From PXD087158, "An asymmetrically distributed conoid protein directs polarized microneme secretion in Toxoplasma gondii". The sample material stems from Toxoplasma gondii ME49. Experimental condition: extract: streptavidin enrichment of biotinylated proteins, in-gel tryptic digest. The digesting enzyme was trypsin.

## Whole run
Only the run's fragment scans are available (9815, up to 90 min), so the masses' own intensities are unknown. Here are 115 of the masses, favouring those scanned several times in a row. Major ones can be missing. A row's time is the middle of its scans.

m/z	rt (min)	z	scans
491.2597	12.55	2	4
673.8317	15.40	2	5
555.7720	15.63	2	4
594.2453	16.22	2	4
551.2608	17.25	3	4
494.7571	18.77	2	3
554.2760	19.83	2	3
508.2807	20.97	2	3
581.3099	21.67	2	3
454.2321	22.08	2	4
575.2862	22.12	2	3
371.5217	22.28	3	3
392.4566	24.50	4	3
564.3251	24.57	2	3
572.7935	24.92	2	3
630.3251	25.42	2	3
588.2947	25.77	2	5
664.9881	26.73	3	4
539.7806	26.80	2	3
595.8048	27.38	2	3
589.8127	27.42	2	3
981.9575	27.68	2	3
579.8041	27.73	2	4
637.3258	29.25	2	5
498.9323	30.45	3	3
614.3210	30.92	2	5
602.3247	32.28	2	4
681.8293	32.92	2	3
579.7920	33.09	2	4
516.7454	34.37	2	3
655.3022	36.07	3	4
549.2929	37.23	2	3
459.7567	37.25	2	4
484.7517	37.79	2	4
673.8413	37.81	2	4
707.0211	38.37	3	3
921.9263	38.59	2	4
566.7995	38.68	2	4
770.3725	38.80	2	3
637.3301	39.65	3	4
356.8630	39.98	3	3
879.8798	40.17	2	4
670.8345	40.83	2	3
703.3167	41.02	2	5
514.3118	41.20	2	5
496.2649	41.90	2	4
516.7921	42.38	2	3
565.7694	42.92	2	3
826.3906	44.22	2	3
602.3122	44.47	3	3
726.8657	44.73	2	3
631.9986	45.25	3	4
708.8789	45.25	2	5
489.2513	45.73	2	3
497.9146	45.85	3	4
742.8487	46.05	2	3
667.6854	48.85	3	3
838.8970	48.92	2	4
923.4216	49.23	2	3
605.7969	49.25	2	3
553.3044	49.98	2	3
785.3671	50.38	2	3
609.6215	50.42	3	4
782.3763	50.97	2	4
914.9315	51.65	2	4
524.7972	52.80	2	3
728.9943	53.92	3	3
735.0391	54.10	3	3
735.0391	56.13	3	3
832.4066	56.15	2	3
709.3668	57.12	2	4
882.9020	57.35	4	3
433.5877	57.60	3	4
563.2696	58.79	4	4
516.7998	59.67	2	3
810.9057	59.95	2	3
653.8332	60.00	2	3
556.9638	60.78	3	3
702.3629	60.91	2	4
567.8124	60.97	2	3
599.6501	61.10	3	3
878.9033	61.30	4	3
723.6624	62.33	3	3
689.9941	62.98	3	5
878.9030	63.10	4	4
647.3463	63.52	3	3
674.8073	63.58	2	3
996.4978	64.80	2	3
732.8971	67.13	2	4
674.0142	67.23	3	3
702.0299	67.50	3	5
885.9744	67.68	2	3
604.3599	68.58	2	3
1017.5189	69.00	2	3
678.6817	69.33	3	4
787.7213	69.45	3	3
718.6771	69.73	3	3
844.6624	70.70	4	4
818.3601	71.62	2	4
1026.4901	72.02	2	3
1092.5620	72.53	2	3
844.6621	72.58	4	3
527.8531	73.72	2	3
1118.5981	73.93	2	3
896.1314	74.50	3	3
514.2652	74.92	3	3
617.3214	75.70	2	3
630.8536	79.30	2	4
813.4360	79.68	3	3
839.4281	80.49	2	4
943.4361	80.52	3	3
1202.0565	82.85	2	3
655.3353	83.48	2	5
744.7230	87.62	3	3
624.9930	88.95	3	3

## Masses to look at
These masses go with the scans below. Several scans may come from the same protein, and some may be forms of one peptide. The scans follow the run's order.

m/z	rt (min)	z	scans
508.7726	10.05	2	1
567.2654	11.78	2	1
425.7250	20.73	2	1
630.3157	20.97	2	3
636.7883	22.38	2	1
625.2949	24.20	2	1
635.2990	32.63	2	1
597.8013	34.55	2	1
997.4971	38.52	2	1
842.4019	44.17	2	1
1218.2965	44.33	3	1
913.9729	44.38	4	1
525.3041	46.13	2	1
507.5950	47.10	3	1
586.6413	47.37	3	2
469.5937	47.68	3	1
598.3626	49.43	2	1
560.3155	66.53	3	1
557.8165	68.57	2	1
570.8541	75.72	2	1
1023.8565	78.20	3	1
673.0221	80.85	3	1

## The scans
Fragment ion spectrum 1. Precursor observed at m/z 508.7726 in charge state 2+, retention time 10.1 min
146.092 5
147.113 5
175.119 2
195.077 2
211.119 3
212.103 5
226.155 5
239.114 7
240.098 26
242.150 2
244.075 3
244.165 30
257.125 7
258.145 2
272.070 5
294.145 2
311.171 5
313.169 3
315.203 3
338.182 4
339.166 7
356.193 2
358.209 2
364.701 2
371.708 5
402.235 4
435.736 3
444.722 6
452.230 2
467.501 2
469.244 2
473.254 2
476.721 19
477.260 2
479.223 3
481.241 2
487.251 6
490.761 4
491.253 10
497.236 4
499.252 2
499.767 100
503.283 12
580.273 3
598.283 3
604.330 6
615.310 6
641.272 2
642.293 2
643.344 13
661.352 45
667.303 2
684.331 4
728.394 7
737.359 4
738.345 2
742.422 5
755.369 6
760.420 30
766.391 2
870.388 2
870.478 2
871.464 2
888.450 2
Ranked matches:
#1 QQVGTTSAPK, 99%
Protein: AP2 domain transcription factor AP2XI-3 (AP2XI3, S8ERW4)
Matched peaks: [(499.767, "precursor-H2O++"), (661.352, "y7+"), (760.420, "y8+"), (244.165, "y2+"), (240.098, "b2-NH3+"), (643.344, "y7-H2O+"), (503.283, "y5+"), (239.114, "b2-H2O+"), (257.125, "b2+"), (339.166, "b3-NH3+"), (615.310, "b6+"), (604.330, "y6+"), (755.369, "b8-H2O+"), (371.708, "y8-H2O++"), (147.113, "y1+"), (226.155, "y2-H2O+"), (497.236, "b5-NH3+"), (338.182, "b3-H2O+"), (402.235, "y4+"), (684.331, "b7-H2O+"), (435.736, "y9-H2O++"), (315.203, "y3+"), (598.283, "b6-NH3+"), (258.145, "int(VGT)"), (356.193, "b3+")]

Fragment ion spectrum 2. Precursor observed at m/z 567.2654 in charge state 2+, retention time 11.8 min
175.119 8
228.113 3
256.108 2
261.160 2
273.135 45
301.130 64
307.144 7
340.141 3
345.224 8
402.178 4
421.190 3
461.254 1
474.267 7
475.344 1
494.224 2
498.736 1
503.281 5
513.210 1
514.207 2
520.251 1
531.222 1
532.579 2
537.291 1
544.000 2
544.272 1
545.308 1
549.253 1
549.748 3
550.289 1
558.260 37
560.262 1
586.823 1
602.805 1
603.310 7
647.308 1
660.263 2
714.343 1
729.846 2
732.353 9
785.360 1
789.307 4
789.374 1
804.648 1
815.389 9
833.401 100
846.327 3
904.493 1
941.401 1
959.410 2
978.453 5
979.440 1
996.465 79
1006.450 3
Ranked matches:
#1 HYTEEEGIR, 99%
Protein: Micronemal protein 1 (MIC1, O00834)
Matched peaks: [(833.401, "y7+"), (996.465, "y8+"), (301.130, "b2+"), (273.135, "a2+"), (558.260, "precursor-H2O++"), (815.389, "y7-H2O+"), (732.353, "y6+"), (345.224, "y3+"), (175.119, "y1+"), (474.267, "y4+"), (603.310, "y5+"), (978.453, "y8-H2O+"), (789.307, "b6+"), (402.178, "b3+"), (846.327, "b7+"), (959.410, "b8+"), (660.263, "b5+"), (979.440, "y8-NH3+"), (513.210, "b4-H2O+"), (941.401, "b8-H2O+"), (498.736, "y8++"), (531.222, "b4+"), (714.343, "y6-H2O+")]

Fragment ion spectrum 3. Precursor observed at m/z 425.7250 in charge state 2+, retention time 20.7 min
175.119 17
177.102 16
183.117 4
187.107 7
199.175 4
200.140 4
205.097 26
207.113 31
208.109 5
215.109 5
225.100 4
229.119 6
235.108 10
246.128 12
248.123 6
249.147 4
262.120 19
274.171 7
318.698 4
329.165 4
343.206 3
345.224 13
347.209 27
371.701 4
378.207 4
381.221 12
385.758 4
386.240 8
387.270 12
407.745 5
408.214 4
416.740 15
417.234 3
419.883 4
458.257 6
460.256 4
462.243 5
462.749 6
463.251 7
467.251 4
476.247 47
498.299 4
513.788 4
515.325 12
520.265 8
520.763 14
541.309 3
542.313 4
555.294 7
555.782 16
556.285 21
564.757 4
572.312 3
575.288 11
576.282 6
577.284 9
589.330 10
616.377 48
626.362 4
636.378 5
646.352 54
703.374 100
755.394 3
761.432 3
Ranked matches:
#1 FGGIETAR, 99%
Protein: AP2 domain transcription factor AP2XI-3 (AP2XI3, S8ERW4)
Matched peaks: [(703.374, "y7+"), (646.352, "y6+"), (476.247, "y4+"), (205.097, "b2+"), (262.120, "b3+"), (175.119, "y1+"), (177.102, "a2+"), (589.330, "y5+")]

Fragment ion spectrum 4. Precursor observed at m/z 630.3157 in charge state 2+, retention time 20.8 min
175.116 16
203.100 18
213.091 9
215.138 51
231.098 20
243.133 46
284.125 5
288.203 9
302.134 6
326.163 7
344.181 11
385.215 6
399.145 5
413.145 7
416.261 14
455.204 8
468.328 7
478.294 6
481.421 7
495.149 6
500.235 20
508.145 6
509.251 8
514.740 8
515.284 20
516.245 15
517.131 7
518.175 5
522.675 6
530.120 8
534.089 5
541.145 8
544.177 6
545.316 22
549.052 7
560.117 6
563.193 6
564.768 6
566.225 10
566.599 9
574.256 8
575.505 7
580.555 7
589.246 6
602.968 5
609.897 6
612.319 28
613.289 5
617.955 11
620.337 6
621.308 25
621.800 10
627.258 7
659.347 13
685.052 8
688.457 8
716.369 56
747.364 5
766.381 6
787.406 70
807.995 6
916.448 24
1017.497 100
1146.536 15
Ranked matches:
#1 IETEAGNEGALR, 99%
Protein: Acetyltransferase, GNAT family protein (TGME49_259070, A0A125YPK6)
Matched peaks: [(1017.497, "y10+"), (787.406, "y8+"), (716.369, "y7+"), (215.138, "a2+"), (243.133, "b2+"), (621.308, "precursor-H2O++"), (916.448, "y9+"), (231.098, "int(ET)"), (175.116, "y1+"), (1146.536, "y11+"), (416.261, "y4+"), (659.347, "y6+"), (344.181, "b3+"), (621.800, "precursor-NH3++"), (288.203, "y2+"), (509.251, "y10++"), (564.768, "y11-H2O++"), (302.134, "int(TEA)"), (284.125, "int(TEA-H2O)")]

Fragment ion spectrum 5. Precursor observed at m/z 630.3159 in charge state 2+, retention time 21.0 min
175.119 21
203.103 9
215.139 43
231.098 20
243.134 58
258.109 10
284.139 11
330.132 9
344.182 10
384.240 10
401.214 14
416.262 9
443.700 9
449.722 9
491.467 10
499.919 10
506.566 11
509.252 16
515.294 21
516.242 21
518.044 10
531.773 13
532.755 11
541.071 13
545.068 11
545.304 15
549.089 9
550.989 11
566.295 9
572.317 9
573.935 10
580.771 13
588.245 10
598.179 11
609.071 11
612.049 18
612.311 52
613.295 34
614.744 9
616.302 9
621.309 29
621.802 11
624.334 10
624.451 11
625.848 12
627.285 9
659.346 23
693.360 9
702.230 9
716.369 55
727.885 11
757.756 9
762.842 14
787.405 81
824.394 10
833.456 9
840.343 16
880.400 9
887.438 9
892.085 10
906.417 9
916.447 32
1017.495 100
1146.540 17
Same precursor as scan 4 and at about the same time. Recurring here: that scan's y4+, y6+, y7+, y8+, y9+, y10+, y10++ and y11+.
Ranked matches:
#1 IETEAGNEGALR, 99%
Protein: Acetyltransferase, GNAT family protein (TGME49_259070, A0A125YPK6)
Matched peaks: [(1017.495, "y10+"), (787.405, "y8+"), (243.134, "b2+"), (716.369, "y7+"), (215.139, "a2+"), (916.447, "y9+"), (621.309, "precursor-H2O++"), (659.346, "y6+"), (175.119, "y1+"), (231.098, "int(ET)"), (1146.540, "y11+"), (509.252, "y10++"), (545.304, "y5+"), (621.802, "precursor-NH3++"), (258.109, "int(EAG)"), (344.182, "b3+"), (203.103, "int(ET-CO)"), (416.262, "y4+"), (449.722, "y9-H2O++")]

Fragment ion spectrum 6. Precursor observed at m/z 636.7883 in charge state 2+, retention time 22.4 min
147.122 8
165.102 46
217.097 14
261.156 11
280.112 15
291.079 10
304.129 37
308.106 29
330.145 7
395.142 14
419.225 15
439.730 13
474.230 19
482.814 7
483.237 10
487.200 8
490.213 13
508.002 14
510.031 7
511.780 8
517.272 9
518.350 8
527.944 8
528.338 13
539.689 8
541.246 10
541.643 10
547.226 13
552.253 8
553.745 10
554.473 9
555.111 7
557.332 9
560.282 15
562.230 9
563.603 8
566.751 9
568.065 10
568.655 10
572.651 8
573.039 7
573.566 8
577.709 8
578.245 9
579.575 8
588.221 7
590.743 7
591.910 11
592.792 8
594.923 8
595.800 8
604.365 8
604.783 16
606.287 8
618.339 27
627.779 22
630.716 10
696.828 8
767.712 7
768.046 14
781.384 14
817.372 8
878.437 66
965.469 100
Ranked matches:
#1 FC(cam)SPYQASANK, 99%
Protein: Micronemal protein 1 (MIC1, O00834)
Matched peaks: [(965.469, "y9+"), (878.437, "y8+"), (308.106, "b2+"), (627.779, "precursor-H2O++"), (474.230, "y9-H2O++"), (280.112, "a2+"), (419.225, "y4+"), (395.142, "b3+"), (781.384, "y7+"), (261.156, "y2+"), (483.237, "y9++")]

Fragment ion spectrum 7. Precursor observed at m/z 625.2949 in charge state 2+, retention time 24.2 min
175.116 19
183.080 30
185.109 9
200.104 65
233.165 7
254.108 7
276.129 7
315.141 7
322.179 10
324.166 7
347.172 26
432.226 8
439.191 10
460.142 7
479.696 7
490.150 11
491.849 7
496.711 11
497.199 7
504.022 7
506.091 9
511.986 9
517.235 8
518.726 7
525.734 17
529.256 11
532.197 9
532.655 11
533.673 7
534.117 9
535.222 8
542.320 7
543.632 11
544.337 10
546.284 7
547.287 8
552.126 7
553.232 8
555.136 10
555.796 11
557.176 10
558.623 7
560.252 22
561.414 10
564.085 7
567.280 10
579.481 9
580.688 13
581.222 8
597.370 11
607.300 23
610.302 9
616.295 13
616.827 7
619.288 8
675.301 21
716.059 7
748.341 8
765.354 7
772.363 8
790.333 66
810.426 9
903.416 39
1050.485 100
Ranked matches:
#1 AQFLDDQEQR, 99%
Protein: Acetyltransferase, GNAT family protein (TGME49_259070, A0A125YPK6)
Matched peaks: [(1050.485, "y8+"), (790.333, "y6+"), (200.104, "b2+"), (903.416, "y7+"), (183.080, "b2-NH3+"), (347.172, "b3+"), (675.301, "y5+"), (175.116, "y1+"), (616.295, "precursor-H2O++"), (432.226, "y3+"), (517.235, "y8-NH3++")]

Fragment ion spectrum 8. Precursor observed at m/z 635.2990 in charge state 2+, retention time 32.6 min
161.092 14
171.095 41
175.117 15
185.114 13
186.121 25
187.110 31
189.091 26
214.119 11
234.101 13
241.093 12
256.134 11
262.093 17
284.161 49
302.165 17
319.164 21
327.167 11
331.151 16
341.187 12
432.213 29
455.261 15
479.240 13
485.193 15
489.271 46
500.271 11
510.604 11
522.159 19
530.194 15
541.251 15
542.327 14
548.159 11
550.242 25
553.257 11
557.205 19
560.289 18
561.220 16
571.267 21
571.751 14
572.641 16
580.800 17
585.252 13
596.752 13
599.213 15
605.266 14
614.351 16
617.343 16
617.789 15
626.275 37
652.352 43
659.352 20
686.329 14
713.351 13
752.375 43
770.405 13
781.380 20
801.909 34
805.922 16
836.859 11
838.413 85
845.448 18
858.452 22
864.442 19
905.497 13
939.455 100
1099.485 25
Ranked matches:
#1 GLC(cam)TGEYGLSGR, 99%
Protein: peptidylprolyl isomerase (TGME49_229940, A0A125YII8)
Matched peaks: [(939.455, "y9+"), (838.413, "y8+"), (489.271, "y5+"), (652.352, "y6+"), (550.242, "y10++"), (1099.485, "y10+"), (781.380, "y7+"), (175.117, "y1+")]

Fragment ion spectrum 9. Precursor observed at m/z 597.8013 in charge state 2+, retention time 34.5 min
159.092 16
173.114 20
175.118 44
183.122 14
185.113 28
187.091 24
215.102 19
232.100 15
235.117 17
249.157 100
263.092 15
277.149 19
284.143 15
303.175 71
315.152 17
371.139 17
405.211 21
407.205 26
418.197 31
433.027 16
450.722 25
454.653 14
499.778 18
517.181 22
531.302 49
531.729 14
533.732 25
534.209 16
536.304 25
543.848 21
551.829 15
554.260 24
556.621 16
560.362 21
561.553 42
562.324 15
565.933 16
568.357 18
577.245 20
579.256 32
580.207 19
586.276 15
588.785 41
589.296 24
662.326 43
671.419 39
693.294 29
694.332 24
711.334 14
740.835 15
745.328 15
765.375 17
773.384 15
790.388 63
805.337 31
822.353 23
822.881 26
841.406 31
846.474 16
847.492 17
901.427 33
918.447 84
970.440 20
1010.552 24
Ranked matches:
#1 YIQQMLDQR, 99%
Protein: Micronemal protein 1 (MIC1, O00834)
Matched peaks: [(249.157, "a2+"), (918.447, "y7+"), (303.175, "y2+"), (790.388, "y6+"), (175.118, "y1+"), (662.326, "y5+"), (588.785, "precursor-H2O++"), (418.197, "y3+"), (450.722, "y7-H2O++"), (405.211, "b3+"), (277.149, "b2+")]

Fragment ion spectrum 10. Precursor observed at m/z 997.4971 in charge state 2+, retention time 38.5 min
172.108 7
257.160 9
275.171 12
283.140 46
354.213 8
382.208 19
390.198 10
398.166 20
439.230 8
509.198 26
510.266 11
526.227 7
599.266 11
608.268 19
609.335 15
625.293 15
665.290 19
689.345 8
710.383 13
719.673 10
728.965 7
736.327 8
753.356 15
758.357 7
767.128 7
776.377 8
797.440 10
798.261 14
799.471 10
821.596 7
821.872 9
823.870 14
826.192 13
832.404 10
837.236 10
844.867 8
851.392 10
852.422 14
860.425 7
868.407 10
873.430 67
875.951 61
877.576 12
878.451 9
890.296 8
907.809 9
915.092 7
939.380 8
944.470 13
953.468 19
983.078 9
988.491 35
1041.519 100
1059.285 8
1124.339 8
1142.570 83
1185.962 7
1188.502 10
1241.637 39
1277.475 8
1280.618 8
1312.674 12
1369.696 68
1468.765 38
Ranked matches:
#1 QDPGQVGAVTPAPSGLEDQK, 99%
Protein: AP2 domain transcription factor AP2XI-3 (AP2XI3, S8ERW4)
Matched peaks: [(1041.519, "y10+"), (1142.570, "y11+"), (1369.696, "y14+"), (873.430, "y8+"), (875.951, "y18++"), (283.140, "int(PGQ)"), (1241.637, "y12+"), (1468.765, "y15+"), (988.491, "precursor-H2O++"), (509.198, "b5-NH3+"), (398.166, "b4+"), (665.290, "b7-NH3+"), (608.268, "b6-NH3+"), (382.208, "int(PGQV)"), (953.468, "b10+"), (625.293, "b6+"), (753.356, "b8+"), (852.422, "b9+"), (944.470, "y9+"), (275.171, "y2+"), (1312.674, "y13+"), (599.266, "int(PSGLED)"), (510.266, "int(PGQVGA)"), (390.198, "y3+"), (257.160, "y2-H2O+"), (776.377, "y7+"), (689.345, "y6+"), (439.230, "int(PGQVG)"), (736.327, "b8-NH3+"), (526.227, "b5+")]

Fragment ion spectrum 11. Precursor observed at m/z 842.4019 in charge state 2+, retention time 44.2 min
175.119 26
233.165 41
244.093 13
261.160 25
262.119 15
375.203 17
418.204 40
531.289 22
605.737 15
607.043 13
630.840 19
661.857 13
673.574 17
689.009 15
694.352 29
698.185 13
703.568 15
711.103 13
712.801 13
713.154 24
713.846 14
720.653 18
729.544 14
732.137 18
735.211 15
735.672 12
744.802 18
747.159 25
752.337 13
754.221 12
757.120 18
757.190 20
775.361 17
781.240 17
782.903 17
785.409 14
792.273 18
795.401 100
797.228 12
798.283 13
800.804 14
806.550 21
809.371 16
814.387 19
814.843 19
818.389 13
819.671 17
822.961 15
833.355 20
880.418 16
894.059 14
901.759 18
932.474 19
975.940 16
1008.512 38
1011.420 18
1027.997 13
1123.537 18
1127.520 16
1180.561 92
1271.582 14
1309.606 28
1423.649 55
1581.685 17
Ranked matches:
#1 IFNEGDNVTYINER, 99%
Protein: peptidylprolyl isomerase (TGME49_229940, A0A125YII8)
Matched peaks: [(795.401, "y6+"), (1180.561, "y10+"), (1423.649, "y12+"), (233.165, "a2+"), (418.204, "y3+"), (1008.512, "y8+"), (694.352, "y5+"), (1309.606, "y11+"), (175.119, "y1+"), (261.160, "b2+"), (531.289, "y4+"), (1123.537, "y9+"), (375.203, "b3+")]

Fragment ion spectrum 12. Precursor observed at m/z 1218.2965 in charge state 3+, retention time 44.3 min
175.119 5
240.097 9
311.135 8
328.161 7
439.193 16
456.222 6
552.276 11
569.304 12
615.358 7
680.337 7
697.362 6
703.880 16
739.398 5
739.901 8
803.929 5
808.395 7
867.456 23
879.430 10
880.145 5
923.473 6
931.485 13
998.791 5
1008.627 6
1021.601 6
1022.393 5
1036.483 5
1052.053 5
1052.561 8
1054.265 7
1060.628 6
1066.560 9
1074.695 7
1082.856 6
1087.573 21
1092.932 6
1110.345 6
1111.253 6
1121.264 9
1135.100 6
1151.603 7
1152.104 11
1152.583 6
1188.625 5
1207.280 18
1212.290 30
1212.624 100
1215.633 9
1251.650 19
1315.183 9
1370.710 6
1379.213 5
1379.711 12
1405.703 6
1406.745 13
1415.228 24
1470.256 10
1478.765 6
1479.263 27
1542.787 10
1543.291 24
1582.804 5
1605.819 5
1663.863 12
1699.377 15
Ranked matches:
#1 QQAQLQQAQQAQQAQLQGAQAPSTHQLQAQLQR, 99%
Protein: AP2 domain transcription factor AP2XI-3 (AP2XI3, S8ERW4)
Matched peaks: [(1212.624, "precursor-NH3+++"), (1212.290, "precursor-H2O+++"), (1543.291, "y28++ M+1"), (867.456, "y16++"), (1087.573, "y20++"), (439.193, "b4-NH3+"), (703.880, "y12++"), (931.485, "y17++"), (1406.745, "y12+"), (1379.711, "y25++ M+1"), (569.304, "b5+"), (1152.104, "y21++ M+1"), (552.276, "b5-NH3+"), (1470.256, "y27-NH3++"), (1542.787, "y28++"), (879.430, "b8-NH3+"), (1315.183, "y24++"), (240.097, "b2-NH3+"), (1215.633, "y22++"), (1052.561, "y19++ M+1"), (739.901, "y13++ M+1"), (311.135, "b3-NH3+"), (680.337, "b6-NH3+"), (615.358, "y5+"), (328.161, "b3+"), (808.395, "b7-NH3+"), (1151.603, "y21++"), (1152.583, "b10+"), (1478.765, "y27++"), (697.362, "b6+"), (456.222, "b4+"), (175.119, "y1+"), (739.398, "y13++"), (1379.213, "y25++"), (1052.053, "y19++")]

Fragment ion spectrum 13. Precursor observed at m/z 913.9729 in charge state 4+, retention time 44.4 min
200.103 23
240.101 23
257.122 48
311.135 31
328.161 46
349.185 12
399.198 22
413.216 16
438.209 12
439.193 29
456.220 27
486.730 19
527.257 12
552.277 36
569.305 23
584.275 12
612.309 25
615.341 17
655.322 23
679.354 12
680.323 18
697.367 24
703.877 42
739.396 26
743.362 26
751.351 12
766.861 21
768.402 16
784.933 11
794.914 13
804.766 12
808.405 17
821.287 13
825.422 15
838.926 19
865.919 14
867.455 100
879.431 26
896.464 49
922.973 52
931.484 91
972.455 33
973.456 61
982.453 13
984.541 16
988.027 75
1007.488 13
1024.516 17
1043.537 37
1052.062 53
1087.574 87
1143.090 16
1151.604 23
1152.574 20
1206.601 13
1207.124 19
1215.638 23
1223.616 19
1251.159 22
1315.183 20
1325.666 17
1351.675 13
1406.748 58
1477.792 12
Same neutral mass as scan 12, in a different charge state and at about the same time. Recurring here: that scan's y13++, y16++, y17++, y19++, y20++, y21++, y22++ and y24++.
Ranked matches:
#1 QQAQLQQAQQAQQAQLQGAQAPSTHQLQAQLQR, 99%
Protein: AP2 domain transcription factor AP2XI-3 (AP2XI3, S8ERW4)
Matched peaks: [(867.455, "y16++"), (931.484, "y17++"), (1087.574, "y20++"), (988.027, "y18++"), (1406.748, "y12+"), (1052.062, "y19++"), (922.973, "y17-NH3++"), (896.464, "b8+"), (257.122, "b2+"), (328.161, "b3+"), (703.877, "y12++"), (1043.537, "y19-NH3++"), (552.277, "b5-NH3+"), (311.135, "b3-NH3+"), (439.193, "b4-NH3+"), (456.220, "b4+"), (739.396, "y13++"), (879.431, "b8-NH3+"), (697.367, "b6+"), (240.101, "b2-NH3+"), (1151.604, "y21++"), (1215.638, "y22++"), (200.103, "int(QA)"), (569.305, "b5+"), (1251.159, "y23++"), (399.198, "int(AQQA)"), (1152.574, "b10+"), (1315.183, "y24++"), (1223.616, "b11+"), (1207.124, "y22-NH3++"), (1024.516, "b9+"), (1143.090, "y21-NH3++"), (825.422, "b7+"), (1007.488, "b9-NH3+"), (794.914, "y14-NH3++"), (1351.675, "b12+"), (1477.792, "y13+"), (438.209, "b4-H2O+"), (679.354, "b6-H2O+")]

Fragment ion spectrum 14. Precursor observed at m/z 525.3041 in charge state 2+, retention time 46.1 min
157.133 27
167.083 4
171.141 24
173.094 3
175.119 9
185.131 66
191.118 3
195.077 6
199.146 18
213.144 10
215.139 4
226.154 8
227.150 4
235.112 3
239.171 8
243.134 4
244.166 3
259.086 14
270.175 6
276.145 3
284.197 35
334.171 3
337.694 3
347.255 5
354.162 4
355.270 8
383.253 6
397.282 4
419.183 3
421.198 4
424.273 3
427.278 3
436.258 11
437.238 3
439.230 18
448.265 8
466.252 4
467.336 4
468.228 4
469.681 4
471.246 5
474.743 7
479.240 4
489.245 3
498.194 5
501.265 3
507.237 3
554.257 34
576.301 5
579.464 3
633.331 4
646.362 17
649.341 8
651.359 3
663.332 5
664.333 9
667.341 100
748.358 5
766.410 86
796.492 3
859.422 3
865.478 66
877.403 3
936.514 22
Ranked matches:
#1 LAVVLDYTR, 99%
Protein: Micronemal protein 1 (MIC1, O00834)
Matched peaks: [(667.341, "y5+"), (766.410, "y6+"), (865.478, "y7+"), (185.131, "b2+"), (284.197, "b3+"), (554.257, "y4+"), (157.133, "a2+"), (936.514, "y8+"), (439.230, "y3+"), (199.146, "int(VV)"), (175.119, "y1+"), (334.171, "y5++")]

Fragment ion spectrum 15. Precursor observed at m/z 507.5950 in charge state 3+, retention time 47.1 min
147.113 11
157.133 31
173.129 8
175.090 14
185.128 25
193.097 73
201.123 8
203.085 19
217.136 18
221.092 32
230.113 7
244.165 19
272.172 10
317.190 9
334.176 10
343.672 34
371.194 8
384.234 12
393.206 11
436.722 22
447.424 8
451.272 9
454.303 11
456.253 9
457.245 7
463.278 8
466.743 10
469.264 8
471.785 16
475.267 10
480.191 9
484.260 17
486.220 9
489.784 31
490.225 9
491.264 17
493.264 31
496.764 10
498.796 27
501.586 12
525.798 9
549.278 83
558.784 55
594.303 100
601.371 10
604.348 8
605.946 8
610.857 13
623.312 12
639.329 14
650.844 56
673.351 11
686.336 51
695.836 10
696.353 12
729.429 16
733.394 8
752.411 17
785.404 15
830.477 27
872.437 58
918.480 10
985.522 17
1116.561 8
Ranked matches:
#1 GYIAMLSVHPNYR, 99%
Protein: Acetyltransferase, GNAT family protein (TGME49_259070, A0A125YPK6)
Matched peaks: [(594.303, "y10++"), (549.278, "y4+"), (193.097, "a2+"), (872.437, "y7+"), (650.844, "y11++"), (558.784, "y9++"), (686.336, "y5+"), (343.672, "y5++"), (221.092, "b2+"), (493.264, "y8++"), (157.133, "int(IA-CO)"), (185.128, "int(IA)"), (436.722, "y7++"), (203.085, "int(AM)"), (484.260, "y8-H2O++"), (985.522, "y8+"), (785.404, "y6+"), (175.090, "int(AM-CO)"), (501.586, "precursor-H2O+++"), (393.206, "y6++"), (334.176, "b3+"), (201.123, "int(LS)"), (1116.561, "y9+"), (173.129, "int(LS-CO)")]

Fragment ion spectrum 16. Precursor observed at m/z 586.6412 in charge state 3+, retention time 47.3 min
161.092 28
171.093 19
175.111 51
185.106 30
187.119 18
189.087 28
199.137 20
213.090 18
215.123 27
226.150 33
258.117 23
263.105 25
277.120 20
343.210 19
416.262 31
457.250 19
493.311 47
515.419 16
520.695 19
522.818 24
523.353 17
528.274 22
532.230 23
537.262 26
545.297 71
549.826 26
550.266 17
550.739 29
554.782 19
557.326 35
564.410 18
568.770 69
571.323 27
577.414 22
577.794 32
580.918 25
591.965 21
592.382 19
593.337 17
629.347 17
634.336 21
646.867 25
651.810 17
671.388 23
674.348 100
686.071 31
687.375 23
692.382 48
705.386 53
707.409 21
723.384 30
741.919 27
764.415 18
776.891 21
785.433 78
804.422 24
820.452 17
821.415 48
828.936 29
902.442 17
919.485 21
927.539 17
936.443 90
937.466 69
Ranked matches:
#1 ETPKPVAVDFEELQR, 90%
Protein: Cleft lip and palate transmembrane protein 1 (Clptm1) protein (TGME49_299110, A0A125YNT7)
Matched peaks: [(674.348, "y5+"), (936.443, "y7+"), (821.415, "y6+"), (493.311, "int(PKPVA)"), (416.262, "y3+"), (528.274, "y4-NH3+"), (919.485, "b9-H2O+"), (592.382, "int(PKPVAV)"), (213.090, "b2-H2O+"), (764.415, "y13++")]

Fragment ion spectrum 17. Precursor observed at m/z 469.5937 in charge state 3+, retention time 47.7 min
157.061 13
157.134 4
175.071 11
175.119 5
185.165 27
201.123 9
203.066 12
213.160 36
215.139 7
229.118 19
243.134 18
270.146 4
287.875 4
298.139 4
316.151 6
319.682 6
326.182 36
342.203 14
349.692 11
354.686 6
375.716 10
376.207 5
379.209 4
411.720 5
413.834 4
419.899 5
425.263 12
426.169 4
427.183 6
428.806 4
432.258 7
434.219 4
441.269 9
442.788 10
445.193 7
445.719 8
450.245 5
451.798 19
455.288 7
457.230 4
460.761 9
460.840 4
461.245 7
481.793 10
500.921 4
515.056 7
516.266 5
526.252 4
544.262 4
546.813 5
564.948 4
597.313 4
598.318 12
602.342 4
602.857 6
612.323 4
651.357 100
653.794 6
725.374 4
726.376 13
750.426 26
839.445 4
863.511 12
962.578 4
Ranked matches:
#1 SDLEVIVPEHLR, 99%
Protein: Cleft lip and palate transmembrane protein 1 (Clptm1) protein (TGME49_299110, A0A125YNT7)
Matched peaks: [(651.357, "y5+"), (213.160, "int(VI)"), (326.182, "y5++"), (185.165, "int(VI-CO)"), (750.426, "y6+"), (229.118, "int(DL)"), (243.134, "int(LE)"), (342.203, "int(LEV)"), (203.066, "b2+"), (425.263, "y3+"), (863.511, "y7+"), (175.071, "a2+"), (481.793, "y8++"), (375.716, "y6++"), (441.269, "int(EVIV)"), (201.123, "int(DL-CO)"), (445.193, "b4+"), (455.288, "int(LEVI)"), (432.258, "y7++"), (215.139, "int(LE-CO)"), (427.183, "b4-H2O+"), (316.151, "b3+"), (602.857, "y10++"), (175.119, "y1+"), (516.266, "a5+"), (544.262, "b5+"), (298.139, "b3-H2O+"), (962.578, "y8+"), (526.252, "b5-H2O+"), (457.230, "int(DLEV)")]

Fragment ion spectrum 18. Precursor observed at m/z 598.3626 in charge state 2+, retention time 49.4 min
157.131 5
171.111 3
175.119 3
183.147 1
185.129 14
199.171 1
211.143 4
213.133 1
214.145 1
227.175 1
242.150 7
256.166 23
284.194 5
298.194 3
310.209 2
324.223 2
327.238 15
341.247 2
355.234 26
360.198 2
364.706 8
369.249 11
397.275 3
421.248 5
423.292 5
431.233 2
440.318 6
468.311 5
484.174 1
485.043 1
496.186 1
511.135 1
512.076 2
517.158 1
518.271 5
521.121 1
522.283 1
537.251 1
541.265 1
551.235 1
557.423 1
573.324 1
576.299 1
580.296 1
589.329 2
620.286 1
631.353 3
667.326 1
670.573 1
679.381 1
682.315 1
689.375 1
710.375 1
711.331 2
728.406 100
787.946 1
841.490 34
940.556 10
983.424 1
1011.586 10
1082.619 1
Ranked matches:
#1 LAAVLPLSAGAGR, 99%
Protein: AP2 domain transcription factor AP2XI-3 (AP2XI3, S8ERW4)
Matched peaks: [(728.406, "y8+"), (841.490, "y9+"), (355.234, "b4+"), (256.166, "b3+"), (327.238, "a4+"), (185.129, "b2+"), (1011.586, "y11+"), (940.556, "y10+"), (364.706, "y8++"), (242.150, "int(AAV)"), (518.271, "y6+"), (157.131, "a2+"), (421.248, "y9++"), (211.143, "int(LP)"), (171.111, "int(AV)"), (631.353, "y7+"), (175.119, "y1+"), (431.233, "y5+"), (360.198, "y4+"), (183.147, "int(LP-CO)")]

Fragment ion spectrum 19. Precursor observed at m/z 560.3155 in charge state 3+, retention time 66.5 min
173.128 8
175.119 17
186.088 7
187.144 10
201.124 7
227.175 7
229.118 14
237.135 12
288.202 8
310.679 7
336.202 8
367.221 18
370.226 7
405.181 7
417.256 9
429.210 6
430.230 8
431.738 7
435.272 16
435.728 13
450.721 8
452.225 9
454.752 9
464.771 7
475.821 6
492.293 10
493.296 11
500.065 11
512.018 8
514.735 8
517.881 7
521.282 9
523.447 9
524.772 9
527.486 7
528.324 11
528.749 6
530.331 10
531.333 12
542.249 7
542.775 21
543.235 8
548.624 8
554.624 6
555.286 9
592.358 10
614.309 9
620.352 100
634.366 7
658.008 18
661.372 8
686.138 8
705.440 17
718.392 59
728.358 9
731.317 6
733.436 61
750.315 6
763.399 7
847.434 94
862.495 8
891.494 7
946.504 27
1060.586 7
Ranked matches:
#1 HVVVGQLVEGMELLR, 99%
Protein: peptidylprolyl isomerase (TGME49_229940, A0A125YII8)
Matched peaks: [(620.352, "b6+"), (847.434, "y7+"), (733.436, "b7+"), (718.392, "y6+"), (946.504, "y8+"), (367.221, "b7++"), (175.119, "y1+"), (705.440, "a7+"), (435.272, "b4+"), (229.118, "int(VE)"), (237.135, "b2+"), (530.331, "y4+"), (492.293, "b5+"), (592.358, "a6+"), (661.372, "y5+"), (336.202, "b3+"), (288.202, "y2+"), (186.088, "int(GQ)"), (227.175, "int(LL)"), (201.124, "int(VE-CO)"), (310.679, "b6++")]

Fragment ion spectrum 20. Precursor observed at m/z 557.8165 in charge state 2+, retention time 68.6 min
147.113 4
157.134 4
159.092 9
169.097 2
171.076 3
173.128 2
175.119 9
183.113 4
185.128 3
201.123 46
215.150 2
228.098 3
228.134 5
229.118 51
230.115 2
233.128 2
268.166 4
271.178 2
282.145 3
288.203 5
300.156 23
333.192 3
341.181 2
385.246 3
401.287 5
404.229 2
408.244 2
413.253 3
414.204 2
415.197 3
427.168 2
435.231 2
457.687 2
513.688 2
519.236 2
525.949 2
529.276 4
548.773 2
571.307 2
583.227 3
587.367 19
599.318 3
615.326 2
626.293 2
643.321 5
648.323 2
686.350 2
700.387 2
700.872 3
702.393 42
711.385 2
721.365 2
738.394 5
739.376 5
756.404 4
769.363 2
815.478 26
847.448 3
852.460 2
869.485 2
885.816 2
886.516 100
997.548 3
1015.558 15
Ranked matches:
#1 VEAIDWLIR, 99%
Protein: AP2 domain transcription factor AP2XI-3 (AP2XI3, S8ERW4)
Matched peaks: [(886.516, "y7+"), (229.118, "b2+"), (201.123, "a2+"), (702.393, "y5+"), (815.478, "y6+"), (300.156, "b3+"), (587.367, "y4+"), (1015.558, "y8+"), (175.119, "y1+"), (159.092, "imm W"), (401.287, "y3+"), (288.203, "y2+"), (157.134, "int(AI-CO)"), (997.548, "y8-H2O+"), (413.253, "int(WLI)"), (282.145, "b3-H2O+"), (185.128, "int(AI)"), (415.197, "int(IDW)"), (271.178, "y2-NH3+"), (869.485, "y7-NH3+"), (408.244, "y6++")]

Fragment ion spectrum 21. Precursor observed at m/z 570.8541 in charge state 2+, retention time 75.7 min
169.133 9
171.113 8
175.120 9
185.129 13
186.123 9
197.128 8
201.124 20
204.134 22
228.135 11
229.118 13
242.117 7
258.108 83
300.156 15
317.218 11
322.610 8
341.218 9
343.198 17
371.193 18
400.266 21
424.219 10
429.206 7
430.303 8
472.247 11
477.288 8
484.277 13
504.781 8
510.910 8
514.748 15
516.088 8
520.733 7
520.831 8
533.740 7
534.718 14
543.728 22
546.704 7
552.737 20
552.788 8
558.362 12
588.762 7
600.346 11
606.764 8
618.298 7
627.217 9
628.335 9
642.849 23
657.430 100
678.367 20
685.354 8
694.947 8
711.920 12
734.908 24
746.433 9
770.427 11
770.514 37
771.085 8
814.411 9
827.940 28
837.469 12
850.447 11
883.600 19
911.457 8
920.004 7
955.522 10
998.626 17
Ranked matches:
#1 AADLLVQLLGK, 99%
Protein: TAP42 family protein (TGME49_218250, S8G8U9)
Matched peaks: [(657.430, "y6+"), (258.108, "b3+"), (770.514, "y7+"), (204.134, "y2+"), (883.600, "y8+"), (371.193, "b4+"), (998.626, "y9+"), (343.198, "a4+"), (300.156, "int(ADL)"), (484.277, "b5+"), (558.362, "y5+"), (317.218, "y3+"), (341.218, "int(LVQ)"), (186.123, "y2-H2O+"), (430.303, "y4+")]

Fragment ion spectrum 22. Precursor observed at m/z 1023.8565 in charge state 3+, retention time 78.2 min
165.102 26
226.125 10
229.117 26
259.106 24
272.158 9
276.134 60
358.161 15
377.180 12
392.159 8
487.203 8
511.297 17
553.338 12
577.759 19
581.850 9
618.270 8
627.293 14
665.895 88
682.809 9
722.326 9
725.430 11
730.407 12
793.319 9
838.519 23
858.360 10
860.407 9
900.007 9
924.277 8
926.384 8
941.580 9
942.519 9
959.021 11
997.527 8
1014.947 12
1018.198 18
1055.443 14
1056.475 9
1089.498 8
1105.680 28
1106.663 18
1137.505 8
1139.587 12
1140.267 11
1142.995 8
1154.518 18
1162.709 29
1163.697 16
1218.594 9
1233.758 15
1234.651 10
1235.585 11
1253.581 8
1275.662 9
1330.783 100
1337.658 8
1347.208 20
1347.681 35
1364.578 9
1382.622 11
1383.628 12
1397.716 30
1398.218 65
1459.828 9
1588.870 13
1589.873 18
Ranked matches:
#1 FQTGSNSAFDVVEVEEPAGPAVLTIGLGHK, 90%
Protein: Micronemal protein 1 (MIC1, O00834)
Matched peaks: [(1330.783, "y14+"), (665.895, "y14++"), (1398.218, "y28++ M+1"), (276.134, "b2+"), (1397.716, "y28++"), (1105.680, "y11+"), (229.117, "int(VE)"), (259.106, "b2-NH3+"), (838.519, "y8+"), (1154.518, "b11+"), (1589.873, "y16+ M+1"), (511.297, "y5+"), (358.161, "int(EVE)"), (1055.443, "b10+"), (1588.870, "y16+"), (1383.628, "b13+ M+1"), (377.180, "b3+"), (553.338, "y11++"), (725.430, "y7+"), (1382.622, "b13+"), (272.158, "int(TIG)"), (581.850, "y12++"), (1459.828, "y15+"), (1253.581, "b12+"), (487.203, "int(EVEE)")]

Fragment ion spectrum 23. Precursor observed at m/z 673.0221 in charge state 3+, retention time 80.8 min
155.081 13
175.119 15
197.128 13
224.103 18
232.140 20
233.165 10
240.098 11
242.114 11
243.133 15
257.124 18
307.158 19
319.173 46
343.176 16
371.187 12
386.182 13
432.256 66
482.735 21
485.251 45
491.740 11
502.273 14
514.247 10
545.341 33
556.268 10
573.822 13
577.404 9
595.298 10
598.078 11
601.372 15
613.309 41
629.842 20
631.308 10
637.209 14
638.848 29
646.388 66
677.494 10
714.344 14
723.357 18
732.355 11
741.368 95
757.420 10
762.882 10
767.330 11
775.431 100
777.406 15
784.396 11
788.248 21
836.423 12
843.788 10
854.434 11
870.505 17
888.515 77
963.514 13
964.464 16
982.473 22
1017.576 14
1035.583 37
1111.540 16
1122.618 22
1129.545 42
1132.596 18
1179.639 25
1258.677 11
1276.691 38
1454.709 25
Ranked matches:
#1 HTFVQQPGSFLETLLSGR, 99%
Protein: Kelch repeat and K+ channel tetramerisation domain containing protein (TGME49_262150, S8F4L7)
Matched peaks: [(775.431, "y7+"), (741.368, "b6+"), (888.515, "y8+"), (432.256, "y4+"), (646.388, "y6+"), (319.173, "y3+"), (485.251, "b4+"), (1129.545, "b10+"), (613.309, "b5+"), (1276.691, "y12+"), (1035.583, "y9+"), (545.341, "y5+"), (638.848, "y12++"), (1454.709, "b13-H2O+"), (1179.639, "y11+"), (1122.618, "y10+"), (982.473, "b9+"), (482.735, "b9-H2O++"), (232.140, "y2+"), (629.842, "y12-H2O++"), (307.158, "b5++"), (723.357, "b6-H2O+"), (257.124, "int(QQ)"), (224.103, "int(PGS-H2O)"), (870.505, "y8-H2O+"), (964.464, "b9-H2O+"), (1111.540, "b10-H2O+"), (243.133, "int(LE)"), (175.119, "y1+"), (1017.576, "y9-H2O+"), (155.081, "int(PG)"), (386.182, "b3+"), (371.187, "b6++"), (242.114, "int(PGS)"), (491.740, "b9++"), (1258.677, "y12-H2O+"), (784.396, "b14-H2O++"), (595.298, "b5-H2O+"), (556.268, "b10-H2O++"), (757.420, "y7-H2O+"), (631.308, "int(PGSFLE)")]

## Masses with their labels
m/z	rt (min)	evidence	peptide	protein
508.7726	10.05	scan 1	QQVGTTSAPK	AP2XI3
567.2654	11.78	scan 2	HYTEEEGIR	MIC1
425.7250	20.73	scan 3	FGGIETAR	AP2XI3
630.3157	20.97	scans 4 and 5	IETEAGNEGALR	Acetyltransferase, GNAT family protein (A0A125YPK6)
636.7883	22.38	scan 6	FC(cam)SPYQASANK	MIC1
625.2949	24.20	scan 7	AQFLDDQEQR	Acetyltransferase, GNAT family protein (A0A125YPK6)
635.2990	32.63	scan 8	GLC(cam)TGEYGLSGR	peptidylprolyl isomerase (A0A125YII8)
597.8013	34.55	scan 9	YIQQMLDQR	MIC1
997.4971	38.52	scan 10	QDPGQVGAVTPAPSGLEDQK	AP2XI3
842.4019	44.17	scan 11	IFNEGDNVTYINER	peptidylprolyl isomerase (A0A125YII8)
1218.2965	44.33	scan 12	QQAQLQQAQQAQQAQLQGAQAPSTHQLQAQLQR	AP2XI3
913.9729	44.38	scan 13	QQAQLQQAQQAQQAQLQGAQAPSTHQLQAQLQR	AP2XI3
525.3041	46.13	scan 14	LAVVLDYTR	MIC1
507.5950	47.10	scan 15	GYIAMLSVHPNYR	Acetyltransferase, GNAT family protein (A0A125YPK6)
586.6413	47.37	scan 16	ETPKPVAVDFEELQR	Cleft lip and palate transmembrane protein 1 (Clptm1) protein (A0A125YNT7)
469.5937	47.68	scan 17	SDLEVIVPEHLR	Cleft lip and palate transmembrane protein 1 (Clptm1) protein (A0A125YNT7)
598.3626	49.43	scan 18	LAAVLPLSAGAGR	AP2XI3
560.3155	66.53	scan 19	HVVVGQLVEGMELLR	peptidylprolyl isomerase (A0A125YII8)
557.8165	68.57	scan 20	VEAIDWLIR	AP2XI3
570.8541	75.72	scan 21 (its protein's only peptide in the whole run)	AADLLVQLLGK	TAP42 family protein (S8G8U9) (rests on one peptide)
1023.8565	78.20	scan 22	FQTGSNSAFDVVEVEEPAGPAVLTIGLGHK	MIC1
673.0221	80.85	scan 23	HTFVQQPGSFLETLLSGR	Kelch repeat and K+ channel tetramerisation domain containing protein (S8F4L7)

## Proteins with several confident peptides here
- Scans 1, 3, 10, 12, 13, 18 and 20: 6 peptides of AP2 domain transcription factor AP2XI-3 (AP2XI3, S8ERW4). These scans cover residues 272-284, 960-979, 1006-1015, 1061-1077 and 1091-1123 of its 1399 residues.
- Scans 2, 6, 9, 14 and 22: 5 peptides of Micronemal protein 1 (MIC1, O00834). These scans cover residues 36-44, 142-152, 218-226, 368-397 and 400-408 of its 456 residues.
- Scans 4, 5, 7 and 15: 3 peptides of Acetyltransferase, GNAT family protein (TGME49_259070, A0A125YPK6). These scans cover residues 262-271, 289-301 and 393-404 of its 464 residues.
- Scans 8, 11 and 19: 3 peptides of peptidylprolyl isomerase (TGME49_229940, A0A125YII8). These scans cover residues 38-49, 134-148 and 545-558 of its 587 residues.
- Scans 16 and 17: 2 peptides of Cleft lip and palate transmembrane protein 1 (Clptm1) protein (TGME49_299110, A0A125YNT7). These scans cover residues 130-141 and 464-478 of its 619 residues.